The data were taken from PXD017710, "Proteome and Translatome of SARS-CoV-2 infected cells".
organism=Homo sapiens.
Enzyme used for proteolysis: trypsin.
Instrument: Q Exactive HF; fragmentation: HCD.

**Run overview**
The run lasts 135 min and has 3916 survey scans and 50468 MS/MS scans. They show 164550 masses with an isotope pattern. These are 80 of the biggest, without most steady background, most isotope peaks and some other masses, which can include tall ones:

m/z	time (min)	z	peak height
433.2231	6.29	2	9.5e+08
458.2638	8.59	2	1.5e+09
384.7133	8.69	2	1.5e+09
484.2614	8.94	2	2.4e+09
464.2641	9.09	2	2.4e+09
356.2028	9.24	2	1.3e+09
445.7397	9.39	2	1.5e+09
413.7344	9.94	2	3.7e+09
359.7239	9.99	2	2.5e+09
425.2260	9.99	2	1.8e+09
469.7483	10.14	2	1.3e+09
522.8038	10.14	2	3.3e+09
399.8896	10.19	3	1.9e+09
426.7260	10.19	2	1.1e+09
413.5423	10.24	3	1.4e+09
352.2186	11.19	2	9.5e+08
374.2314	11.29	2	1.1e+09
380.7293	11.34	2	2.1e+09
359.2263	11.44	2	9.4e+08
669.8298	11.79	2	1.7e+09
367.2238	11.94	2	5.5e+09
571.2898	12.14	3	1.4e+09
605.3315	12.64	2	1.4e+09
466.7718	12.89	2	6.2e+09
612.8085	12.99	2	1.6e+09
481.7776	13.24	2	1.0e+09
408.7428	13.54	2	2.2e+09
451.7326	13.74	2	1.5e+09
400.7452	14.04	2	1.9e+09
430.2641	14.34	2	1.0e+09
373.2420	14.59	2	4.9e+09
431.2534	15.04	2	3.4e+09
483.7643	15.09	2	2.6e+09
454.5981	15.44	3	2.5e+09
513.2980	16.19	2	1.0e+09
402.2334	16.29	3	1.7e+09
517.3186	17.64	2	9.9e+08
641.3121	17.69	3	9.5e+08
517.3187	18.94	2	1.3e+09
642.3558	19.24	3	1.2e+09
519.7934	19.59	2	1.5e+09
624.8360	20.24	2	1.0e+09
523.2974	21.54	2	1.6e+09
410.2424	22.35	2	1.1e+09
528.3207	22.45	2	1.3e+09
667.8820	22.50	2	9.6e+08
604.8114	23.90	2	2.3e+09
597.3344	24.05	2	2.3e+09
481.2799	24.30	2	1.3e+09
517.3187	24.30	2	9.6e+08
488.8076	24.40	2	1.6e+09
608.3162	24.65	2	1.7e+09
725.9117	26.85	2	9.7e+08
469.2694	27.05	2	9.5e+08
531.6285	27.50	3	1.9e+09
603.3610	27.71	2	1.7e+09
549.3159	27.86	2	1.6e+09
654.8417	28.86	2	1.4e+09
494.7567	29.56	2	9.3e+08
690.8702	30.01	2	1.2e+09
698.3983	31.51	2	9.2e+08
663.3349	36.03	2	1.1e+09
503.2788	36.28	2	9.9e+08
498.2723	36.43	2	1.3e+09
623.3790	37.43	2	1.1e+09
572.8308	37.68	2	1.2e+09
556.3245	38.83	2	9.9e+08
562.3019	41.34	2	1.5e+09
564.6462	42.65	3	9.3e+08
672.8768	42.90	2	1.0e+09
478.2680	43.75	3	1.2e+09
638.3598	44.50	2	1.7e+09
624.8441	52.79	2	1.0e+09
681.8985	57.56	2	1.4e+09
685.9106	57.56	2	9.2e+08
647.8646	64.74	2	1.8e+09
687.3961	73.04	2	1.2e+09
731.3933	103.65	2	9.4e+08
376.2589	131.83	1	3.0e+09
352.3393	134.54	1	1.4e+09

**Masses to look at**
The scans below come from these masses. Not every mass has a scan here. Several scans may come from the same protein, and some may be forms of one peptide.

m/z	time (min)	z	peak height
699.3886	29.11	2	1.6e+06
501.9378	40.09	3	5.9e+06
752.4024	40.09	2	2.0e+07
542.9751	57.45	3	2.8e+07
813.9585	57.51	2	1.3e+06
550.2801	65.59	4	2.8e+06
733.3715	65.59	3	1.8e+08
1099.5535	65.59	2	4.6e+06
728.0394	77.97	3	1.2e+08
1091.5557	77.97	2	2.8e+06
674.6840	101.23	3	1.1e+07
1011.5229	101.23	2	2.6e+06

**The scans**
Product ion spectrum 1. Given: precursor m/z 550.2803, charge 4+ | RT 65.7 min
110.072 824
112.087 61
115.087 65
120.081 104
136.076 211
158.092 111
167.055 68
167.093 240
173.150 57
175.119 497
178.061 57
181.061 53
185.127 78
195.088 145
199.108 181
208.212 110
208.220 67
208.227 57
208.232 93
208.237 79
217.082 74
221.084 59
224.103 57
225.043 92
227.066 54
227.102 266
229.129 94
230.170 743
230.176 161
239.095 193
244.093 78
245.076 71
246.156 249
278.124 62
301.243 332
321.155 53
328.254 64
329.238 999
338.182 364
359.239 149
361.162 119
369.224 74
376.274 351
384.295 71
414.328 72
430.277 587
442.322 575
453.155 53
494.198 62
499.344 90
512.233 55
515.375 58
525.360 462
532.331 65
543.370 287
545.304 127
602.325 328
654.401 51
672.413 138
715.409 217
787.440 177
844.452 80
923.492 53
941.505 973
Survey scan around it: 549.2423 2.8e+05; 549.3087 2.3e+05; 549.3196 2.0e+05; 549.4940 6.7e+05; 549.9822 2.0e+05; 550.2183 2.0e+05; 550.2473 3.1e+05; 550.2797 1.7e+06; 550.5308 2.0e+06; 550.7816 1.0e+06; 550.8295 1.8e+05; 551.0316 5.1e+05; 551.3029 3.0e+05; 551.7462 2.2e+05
Peak labels:
y(1)	175.119
y(2)	246.156
y(3)	359.239
y(4)	430.277
y(5)	545.304
y(6)	602.325
y(7)	715.409
y(8)	844.452
y(9)	941.505
b(1)	329.238
b(2)	442.322
b(3)	543.370
b(4)	672.413
b(5)	787.440
y(1)-NH3	158.092
y(2)-NH3	229.129
y(9)-H2O	923.492
b(3)-H2O	525.360
b(4)-H2O	654.401
a(1)	301.243
a(2)	414.328
a(3)	515.375
internal GH-CO	167.093
internal AI	185.127
internal GH	195.088
internal PE-CO	199.108
internal ED-CO	217.082
internal ED-H2O	227.066
internal PE	227.102
internal GDA	244.093
internal ED	245.076
internal PEIGD	512.233
immonium H	110.072
immonium R-NH3	112.087
tag ion	230.170
Interpretation: [TMT6plex]-VLTEDEM[Oxidation]GHPEIGDAIAR
ID confidence: secure
Competing matches: none

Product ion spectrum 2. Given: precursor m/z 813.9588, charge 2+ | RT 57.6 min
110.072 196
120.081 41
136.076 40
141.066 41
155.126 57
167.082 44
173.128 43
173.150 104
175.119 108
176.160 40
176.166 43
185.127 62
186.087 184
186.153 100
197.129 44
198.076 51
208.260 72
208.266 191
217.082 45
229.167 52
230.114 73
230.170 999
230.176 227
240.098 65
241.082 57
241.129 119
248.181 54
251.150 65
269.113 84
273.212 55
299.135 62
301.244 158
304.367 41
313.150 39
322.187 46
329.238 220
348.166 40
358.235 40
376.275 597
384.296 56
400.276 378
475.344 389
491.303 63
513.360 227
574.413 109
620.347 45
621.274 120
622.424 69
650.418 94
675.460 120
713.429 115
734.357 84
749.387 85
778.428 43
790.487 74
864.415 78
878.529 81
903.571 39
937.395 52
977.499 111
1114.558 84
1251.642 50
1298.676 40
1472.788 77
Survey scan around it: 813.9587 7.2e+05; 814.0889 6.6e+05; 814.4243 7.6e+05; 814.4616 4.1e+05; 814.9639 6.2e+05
Peak labels:
y(1)	376.275
y(2)	491.303
y(3)	620.347
y(4)	749.387
y(5)	864.415
y(6)	977.499
y(7)	1114.558
y(9)	1298.676
b(1)	329.238
b(2)	400.276
b(3)	513.360
b(4)	650.418
b(6)	878.529
b(9)	1251.642
a(1)	301.244
a(4)	622.424
internal ALH	322.187
immonium H	110.072
tag ion	230.170
Interpretation: [TMT6plex]-VALHLDEEDK[TMT6plex]
ID confidence: secure
Competing matches: none

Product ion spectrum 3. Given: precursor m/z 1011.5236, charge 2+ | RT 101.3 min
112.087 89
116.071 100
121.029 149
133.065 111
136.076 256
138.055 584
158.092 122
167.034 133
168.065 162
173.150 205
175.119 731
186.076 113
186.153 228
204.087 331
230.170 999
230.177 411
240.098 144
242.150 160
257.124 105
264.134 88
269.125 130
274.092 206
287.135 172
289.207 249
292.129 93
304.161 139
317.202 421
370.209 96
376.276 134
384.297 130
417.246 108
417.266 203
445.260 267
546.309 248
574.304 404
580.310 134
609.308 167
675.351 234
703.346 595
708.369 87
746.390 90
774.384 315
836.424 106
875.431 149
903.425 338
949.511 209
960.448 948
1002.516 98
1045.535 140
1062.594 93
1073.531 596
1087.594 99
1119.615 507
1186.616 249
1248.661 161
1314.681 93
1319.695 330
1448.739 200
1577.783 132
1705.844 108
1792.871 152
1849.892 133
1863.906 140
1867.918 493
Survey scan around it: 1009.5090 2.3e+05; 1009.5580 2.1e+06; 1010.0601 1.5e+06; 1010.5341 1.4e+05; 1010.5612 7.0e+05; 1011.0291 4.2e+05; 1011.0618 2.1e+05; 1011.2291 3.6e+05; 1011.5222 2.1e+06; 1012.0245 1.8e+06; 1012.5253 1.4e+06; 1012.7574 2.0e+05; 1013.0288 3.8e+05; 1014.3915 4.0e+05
Peak labels:
y(1)	175.119
y(2)	304.161
y(3)	417.246
y(4)	580.310
y(5)	708.369
y(6)	836.424
y(7)	949.511
y(8)	1062.594
y(9)	1119.615
y(10)	1248.661
y(11)	1319.695
y(12)	1448.739
y(13)	1577.783
y(14)	1705.844
b(1)	317.202
b(2)	445.260
b(3)	574.304
b(4)	703.346
b(5)	774.384
b(6)	903.425
b(7)	960.448
b(8)	1073.531
b(9)	1186.616
b(10)	1314.681
y(1)-NH3	158.092
y(2)-NH3	287.135
a(1)	289.207
a(2)	417.266
a(3)	546.309
a(4)	675.351
a(5)	746.390
a(6)	875.431
a(8)	1045.535
precursor-H2O^2	1002.516
internal LQ	242.150
internal QQ	257.124
internal QY-CO	264.134
internal QY	292.129
internal LQQ	370.209
immonium R-NH3	112.087
immonium Y	136.076
tag ion	230.170
Interpretation: [TMT6plex]-SQEEAEGILQQYIER
ID confidence: secure
Competing matches: none

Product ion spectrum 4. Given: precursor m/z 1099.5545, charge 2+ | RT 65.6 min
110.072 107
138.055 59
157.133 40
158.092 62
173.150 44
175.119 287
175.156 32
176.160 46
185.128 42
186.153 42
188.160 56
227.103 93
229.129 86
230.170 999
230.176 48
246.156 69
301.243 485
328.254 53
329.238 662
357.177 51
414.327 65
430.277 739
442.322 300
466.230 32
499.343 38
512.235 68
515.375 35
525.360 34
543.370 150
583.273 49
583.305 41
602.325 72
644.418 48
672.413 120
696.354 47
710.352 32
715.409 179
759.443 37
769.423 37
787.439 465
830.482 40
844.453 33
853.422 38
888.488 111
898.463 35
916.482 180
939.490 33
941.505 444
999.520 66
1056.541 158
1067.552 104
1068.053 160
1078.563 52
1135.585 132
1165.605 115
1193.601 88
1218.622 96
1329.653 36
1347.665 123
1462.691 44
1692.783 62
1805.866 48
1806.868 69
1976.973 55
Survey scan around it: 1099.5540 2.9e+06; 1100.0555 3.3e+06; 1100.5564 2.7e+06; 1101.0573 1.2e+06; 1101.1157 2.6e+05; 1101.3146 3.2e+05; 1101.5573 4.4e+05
Same neutral mass as scan 1, at another charge and at about the same time. Recurring here: that scan's b(5), y(1), y(2), y(4), y(6), y(7), y(8) and y(9).
Peak labels:
y(1)	175.119
y(2)	246.156
y(4)	430.277
y(6)	602.325
y(7)	715.409
y(8)	844.453
y(9)	941.505
y(10)	1078.563
y(11)	1135.585
b(1)	329.238
b(2)	442.322
b(3)	543.370
b(4)	672.413
b(5)	787.439
b(6)	916.482
y(1)-NH3	158.092
y(2)-NH3	229.129
y(12)-CH4SO	1218.622
y(13)-CH4SO	1347.665
y(14)-CH4SO	1462.691
y(16)-CH4SO	1692.783
y(17)-CH4SO	1805.866
b(3)-H2O	525.360
b(5)-H2O	769.423
b(6)-H2O	898.463
b(7)-CH4SO	999.520
b(8)-CH4SO	1056.541
b(9)-CH4SO	1193.601
a(1)	301.243
a(2)	414.327
a(3)	515.375
a(4)	644.418
a(5)	759.443
a(6)	888.488
precursor-CH4SO^2	1067.552
internal AI-CO	157.133
internal AI	185.128
internal PE	227.103
internal IGDA	357.177
internal PEIGD	512.235
internal PEIGDA	583.273
immonium H	110.072
tag ion	230.170
precursor-CH4SO^2+i	1068.053
y(17)-CH4SO+i	1806.868
Interpretation: [TMT6plex]-VLTEDEM[Oxidation]GHPEIGDAIAR
ID confidence: secure
Competing matches: none

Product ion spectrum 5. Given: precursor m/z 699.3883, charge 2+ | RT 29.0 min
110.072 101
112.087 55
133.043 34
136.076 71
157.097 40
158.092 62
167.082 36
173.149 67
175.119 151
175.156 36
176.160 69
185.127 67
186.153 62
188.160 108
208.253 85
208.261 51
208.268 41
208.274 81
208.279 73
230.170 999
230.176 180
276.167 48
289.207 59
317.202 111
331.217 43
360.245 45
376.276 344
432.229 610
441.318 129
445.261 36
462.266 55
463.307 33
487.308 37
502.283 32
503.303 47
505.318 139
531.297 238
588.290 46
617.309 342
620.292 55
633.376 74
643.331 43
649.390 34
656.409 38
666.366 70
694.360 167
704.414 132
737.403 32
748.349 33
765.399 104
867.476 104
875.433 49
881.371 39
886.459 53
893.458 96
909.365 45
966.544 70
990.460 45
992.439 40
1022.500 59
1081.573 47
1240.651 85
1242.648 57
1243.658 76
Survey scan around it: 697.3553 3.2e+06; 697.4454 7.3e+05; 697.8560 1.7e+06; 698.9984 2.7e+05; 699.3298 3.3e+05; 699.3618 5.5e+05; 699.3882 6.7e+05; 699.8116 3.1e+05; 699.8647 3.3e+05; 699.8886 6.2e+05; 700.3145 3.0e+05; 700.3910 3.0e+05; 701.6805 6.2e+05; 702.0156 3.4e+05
Peak labels:
y(1)	376.276
y(2)	505.318
y(3)	633.376
y(4)	704.414
y(5)	867.476
y(6)	966.544
y(7)	1081.573
b(1)	317.202
b(2)	432.229
b(3)	531.297
b(4)	694.360
b(5)	765.399
b(6)	893.458
b(7)	1022.500
y(2)-H2O	487.308
a(1)	289.207
a(3)	503.303
a(4)	666.366
a(5)	737.403
immonium Y	136.076
tag ion	230.170
Interpretation: [TMT6plex]-SDVYAQEK[TMT6plex]
ID confidence: secure
Competing matches: none

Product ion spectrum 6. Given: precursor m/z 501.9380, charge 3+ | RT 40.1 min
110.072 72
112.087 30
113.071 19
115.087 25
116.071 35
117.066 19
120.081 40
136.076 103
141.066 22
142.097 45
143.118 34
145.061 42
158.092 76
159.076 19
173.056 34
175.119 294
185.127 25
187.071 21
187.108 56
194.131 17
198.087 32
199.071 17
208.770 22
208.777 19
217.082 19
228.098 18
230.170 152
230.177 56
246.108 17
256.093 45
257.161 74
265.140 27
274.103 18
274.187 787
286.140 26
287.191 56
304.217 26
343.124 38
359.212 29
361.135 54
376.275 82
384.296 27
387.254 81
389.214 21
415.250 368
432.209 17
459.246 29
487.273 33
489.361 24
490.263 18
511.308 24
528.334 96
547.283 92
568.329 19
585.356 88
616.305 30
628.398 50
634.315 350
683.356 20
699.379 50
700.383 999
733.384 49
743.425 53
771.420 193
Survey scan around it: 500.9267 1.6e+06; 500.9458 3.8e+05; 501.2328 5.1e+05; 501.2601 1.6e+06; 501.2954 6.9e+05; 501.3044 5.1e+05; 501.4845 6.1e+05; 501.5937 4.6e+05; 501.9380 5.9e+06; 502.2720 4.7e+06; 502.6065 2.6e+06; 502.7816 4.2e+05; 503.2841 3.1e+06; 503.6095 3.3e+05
Peak labels:
y(1)	175.119
y(2)	274.187
y(3)	389.214
y(4)	490.263
y(5)	547.283
y(6)	634.315
y(7)	733.384
b(1)	287.191
b(2)	415.250
b(3)	528.334
b(4)	585.356
b(5)	700.383
b(6)	771.420
y(1)-NH3	158.092
y(2)-NH3	257.161
y(5)-H2O^2	265.140
y(6)-H2O	616.305
b(3)-NH3	511.308
b(4)-NH3	568.329
b(5)-NH3	683.356
a(2)	387.254
a(6)	743.425
internal SG-CO	117.066
internal GT-H2O	141.066
internal SG	145.061
internal GT	159.076
internal GD	173.056
internal DA	187.071
internal VS	187.108
internal TD-H2O	199.071
internal TD	217.082
internal SGT-H2O	228.098
internal SGT	246.108
internal GTD-H2O	256.093
internal GTD	274.103
internal LGD	286.140
internal SGTD	361.135
immonium R-NH3	112.087
tag ion	230.170
Interpretation: [TMT6plex]-GQLGDAVSGTDVR
ID confidence: secure
Competing matches: none

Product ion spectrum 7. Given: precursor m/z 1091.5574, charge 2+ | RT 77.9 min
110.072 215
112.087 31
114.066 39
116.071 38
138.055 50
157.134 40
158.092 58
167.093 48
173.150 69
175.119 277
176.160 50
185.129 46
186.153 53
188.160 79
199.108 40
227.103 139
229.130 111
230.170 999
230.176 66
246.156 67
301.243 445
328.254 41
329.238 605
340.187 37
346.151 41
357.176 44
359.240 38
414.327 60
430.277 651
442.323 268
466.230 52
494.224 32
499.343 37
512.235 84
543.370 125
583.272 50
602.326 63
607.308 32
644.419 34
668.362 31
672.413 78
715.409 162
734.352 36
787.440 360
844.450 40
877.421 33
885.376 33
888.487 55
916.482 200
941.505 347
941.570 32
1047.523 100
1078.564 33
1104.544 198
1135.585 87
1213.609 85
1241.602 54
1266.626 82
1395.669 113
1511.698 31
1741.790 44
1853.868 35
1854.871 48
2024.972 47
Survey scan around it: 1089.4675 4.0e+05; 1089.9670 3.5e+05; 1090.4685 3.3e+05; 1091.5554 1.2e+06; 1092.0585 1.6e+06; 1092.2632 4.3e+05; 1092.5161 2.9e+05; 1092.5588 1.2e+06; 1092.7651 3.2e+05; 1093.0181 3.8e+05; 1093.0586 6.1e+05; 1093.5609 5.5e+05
Against scan 1, the neutral mass is about 15.99 Da lighter. The peaks in common include that scan's y(1), y(2), y(3), y(4), y(6), y(7), y(8) and y(9).
Peak labels:
y(1)	175.119
y(2)	246.156
y(3)	359.240
y(4)	430.277
y(6)	602.326
y(7)	715.409
y(8)	844.450
y(9)	941.505
y(10)	1078.564
y(11)	1135.585
y(12)	1266.626
y(13)	1395.669
y(17)	1853.868
b(1)	329.238
b(2)	442.323
b(3)	543.370
b(4)	672.413
b(5)	787.440
b(6)	916.482
b(7)	1047.523
b(8)	1104.544
b(9)	1241.602
b(11)^2	734.352
y(1)-NH3	158.092
y(2)-NH3	229.130
a(1)	301.243
a(2)	414.327
a(4)	644.419
a(6)	888.487
a(9)	1213.609
internal AI-CO	157.134
internal AI	185.129
internal PE-CO	199.108
internal PE	227.103
internal PEI	340.187
internal IGDA	357.176
internal PEIGD	512.235
internal PEIGDA	583.272
immonium H	110.072
immonium R-NH3	112.087
tag ion	230.170
y(17)+i	1854.871
Interpretation: [TMT6plex]-VLTEDEMGHPEIGDAIAR
ID confidence: secure
Competing matches: none

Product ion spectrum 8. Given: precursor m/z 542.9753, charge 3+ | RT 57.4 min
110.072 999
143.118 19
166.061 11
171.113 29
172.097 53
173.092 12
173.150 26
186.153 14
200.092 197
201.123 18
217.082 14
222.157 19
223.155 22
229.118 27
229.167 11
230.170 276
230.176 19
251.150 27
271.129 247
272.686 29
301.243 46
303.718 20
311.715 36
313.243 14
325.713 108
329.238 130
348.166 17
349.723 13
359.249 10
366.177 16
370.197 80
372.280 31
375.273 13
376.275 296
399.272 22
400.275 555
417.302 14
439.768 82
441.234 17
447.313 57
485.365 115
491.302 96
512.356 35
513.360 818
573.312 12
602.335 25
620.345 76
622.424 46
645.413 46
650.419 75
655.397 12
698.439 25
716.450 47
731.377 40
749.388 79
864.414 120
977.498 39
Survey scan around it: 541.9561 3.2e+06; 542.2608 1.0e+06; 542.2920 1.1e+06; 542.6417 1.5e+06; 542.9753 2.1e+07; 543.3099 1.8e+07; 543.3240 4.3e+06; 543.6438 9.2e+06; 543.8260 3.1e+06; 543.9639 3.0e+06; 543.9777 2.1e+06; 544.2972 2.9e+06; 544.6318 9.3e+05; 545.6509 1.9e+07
The same neutral mass as scan 2, in a different charge state and at about the same time. Recurring here: that scan's b(3), b(4), y(1), y(2), y(3), y(4), y(5) and y(6).
Peak labels:
y(1)	376.275
y(2)	491.302
y(3)	620.345
y(4)	749.388
y(5)	864.414
y(6)	977.498
b(1)	329.238
b(2)	400.275
b(3)	513.360
b(4)	650.419
b(4)^2	325.713
b(6)^2	439.768
y(1)-NH3	359.249
y(3)-H2O	602.335
y(4)-H2O	731.377
a(1)	301.243
a(2)	372.280
a(3)	485.365
a(4)	622.424
internal LD-CO	201.123
internal LH-CO	223.155
internal LD	229.118
internal LH	251.150
internal HLD	366.177
immonium H	110.072
tag ion	230.170
Interpretation: [TMT6plex]-VALHLDEEDK[TMT6plex]
ID confidence: secure
Competing matches: none

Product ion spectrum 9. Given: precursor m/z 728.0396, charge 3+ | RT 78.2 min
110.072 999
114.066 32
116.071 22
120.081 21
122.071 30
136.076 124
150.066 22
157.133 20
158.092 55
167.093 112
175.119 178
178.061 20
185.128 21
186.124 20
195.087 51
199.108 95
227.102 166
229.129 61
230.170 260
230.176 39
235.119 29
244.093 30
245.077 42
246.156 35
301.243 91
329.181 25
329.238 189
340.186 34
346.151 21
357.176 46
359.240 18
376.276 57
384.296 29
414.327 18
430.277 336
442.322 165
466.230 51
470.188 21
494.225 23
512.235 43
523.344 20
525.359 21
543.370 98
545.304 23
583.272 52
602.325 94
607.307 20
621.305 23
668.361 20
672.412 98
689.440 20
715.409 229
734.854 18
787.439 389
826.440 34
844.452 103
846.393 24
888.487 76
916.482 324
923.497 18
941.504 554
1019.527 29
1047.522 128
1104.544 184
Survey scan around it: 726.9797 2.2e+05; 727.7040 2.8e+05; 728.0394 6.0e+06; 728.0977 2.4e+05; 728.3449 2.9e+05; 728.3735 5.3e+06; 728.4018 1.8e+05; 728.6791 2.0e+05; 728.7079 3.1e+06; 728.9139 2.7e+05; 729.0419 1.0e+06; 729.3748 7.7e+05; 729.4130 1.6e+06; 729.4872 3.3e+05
Same neutral mass as scan 7, in a different charge state and at about the same time. The peaks in common include that scan's y(1), y(2), y(3), y(4), y(6), y(7), y(8) and y(9).
Peak labels:
y(1)	175.119
y(2)	246.156
y(3)	359.240
y(4)	430.277
y(5)	545.304
y(6)	602.325
y(7)	715.409
y(8)	844.452
y(9)	941.504
b(1)	329.238
b(2)	442.322
b(3)	543.370
b(4)	672.412
b(5)	787.439
b(6)	916.482
b(7)	1047.522
b(8)	1104.544
b(9)^2	621.305
y(1)-NH3	158.092
y(2)-NH3	229.129
y(8)-H2O	826.440
y(9)-H2O	923.497
b(3)-H2O	525.359
a(1)	301.243
a(2)	414.327
a(6)	888.487
a(7)	1019.527
internal AI-CO	157.133
internal GH-CO	167.093
internal AI	185.128
internal GH	195.087
internal PE-CO	199.108
internal PE	227.102
internal HP	235.119
internal GDA	244.093
internal ED	245.077
internal PEI	340.186
internal IGDA	357.176
internal PEIGD	512.235
internal PEIGDA	583.272
immonium H	110.072
tag ion	230.170
Interpretation: [TMT6plex]-VLTEDEMGHPEIGDAIAR
ID confidence: secure
Competing matches: none

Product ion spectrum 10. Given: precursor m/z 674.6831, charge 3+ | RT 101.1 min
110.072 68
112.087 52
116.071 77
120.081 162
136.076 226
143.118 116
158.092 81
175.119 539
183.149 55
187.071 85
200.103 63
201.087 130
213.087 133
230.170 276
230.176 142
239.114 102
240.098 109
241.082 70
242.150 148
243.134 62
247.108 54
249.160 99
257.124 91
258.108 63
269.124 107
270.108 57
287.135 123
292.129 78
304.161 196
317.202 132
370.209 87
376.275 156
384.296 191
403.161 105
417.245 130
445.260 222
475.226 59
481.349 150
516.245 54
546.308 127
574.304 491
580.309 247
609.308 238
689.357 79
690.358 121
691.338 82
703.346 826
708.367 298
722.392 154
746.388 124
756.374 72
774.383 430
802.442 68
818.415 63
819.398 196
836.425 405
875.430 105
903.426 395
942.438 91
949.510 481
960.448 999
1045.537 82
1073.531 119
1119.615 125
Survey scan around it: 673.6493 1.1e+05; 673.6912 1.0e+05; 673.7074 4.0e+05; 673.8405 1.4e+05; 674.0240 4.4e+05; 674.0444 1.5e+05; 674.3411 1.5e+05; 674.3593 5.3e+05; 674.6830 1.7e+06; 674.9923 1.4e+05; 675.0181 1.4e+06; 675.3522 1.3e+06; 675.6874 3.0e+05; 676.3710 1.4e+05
The same neutral mass as scan 3, at another charge and at about the same time. Shared peaks include scan 3's y(1), y(2), y(3), y(4), y(5), y(6), y(7) and y(9).
Peak labels:
y(1)	175.119
y(2)	304.161
y(3)	417.245
y(4)	580.309
y(5)	708.367
y(6)	836.425
y(7)	949.510
y(9)	1119.615
b(1)	317.202
b(2)	445.260
b(3)	574.304
b(4)	703.346
b(5)	774.383
b(6)	903.426
b(7)	960.448
b(8)	1073.531
y(1)-NH3	158.092
y(2)-NH3	287.135
y(5)-H2O	690.358
y(5)-NH3	691.338
y(6)-H2O	818.415
y(6)-NH3	819.398
b(5)-H2O	756.374
b(7)-H2O	942.438
a(3)	546.308
a(5)	746.388
a(6)	875.430
a(8)	1045.537
internal EG	187.071
internal EA	201.087
internal QE-H2O	240.098
internal LQ	242.150
internal IE	243.134
internal QQ	257.124
internal QE	258.108
internal QY	292.129
internal LQQ	370.209
immonium R-NH3	112.087
immonium Y	136.076
tag ion	230.170
Interpretation: [TMT6plex]-SQEEAEGILQQYIER
ID confidence: secure
Competing matches: none

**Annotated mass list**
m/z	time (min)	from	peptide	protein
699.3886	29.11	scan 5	[TMT6plex]-SDVYAQEK[TMT6plex]	FDPS
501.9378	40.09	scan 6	[TMT6plex]-GQLGDAVSGTDVR	LIMCH1
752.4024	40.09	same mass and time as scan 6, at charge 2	[TMT6plex]-GQLGDAVSGTDVR	LIMCH1
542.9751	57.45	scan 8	[TMT6plex]-VALHLDEEDK[TMT6plex]	KYNU
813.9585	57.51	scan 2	[TMT6plex]-VALHLDEEDK[TMT6plex]	KYNU
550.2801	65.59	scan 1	[TMT6plex]-VLTEDEM[Oxidation]GHPEIGDAIAR	FDPS
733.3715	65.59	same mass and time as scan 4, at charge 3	[TMT6plex]-VLTEDEM[Oxidation]GHPEIGDAIAR	FDPS
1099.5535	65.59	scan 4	[TMT6plex]-VLTEDEM[Oxidation]GHPEIGDAIAR	FDPS
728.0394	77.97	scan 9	[TMT6plex]-VLTEDEMGHPEIGDAIAR	FDPS
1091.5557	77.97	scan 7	[TMT6plex]-VLTEDEMGHPEIGDAIAR	FDPS
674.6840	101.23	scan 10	[TMT6plex]-SQEEAEGILQQYIER	LIMCH1
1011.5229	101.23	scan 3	[TMT6plex]-SQEEAEGILQQYIER	LIMCH1

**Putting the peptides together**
- Scans 1, 4, 5, 7 and 9: 2 peptides of Farnesyl pyrophosphate synthase (FDPS, P14324). These scans cover residues 73-80 and 93-110 of its 419 residues.
- Scans 3, 6 and 10: 2 peptides of LIM and calponin homology domains-containing protein 1 (LIMCH1, Q9UPQ0). These scans cover residues 435-449 and 1047-1059 of its 1083 residues.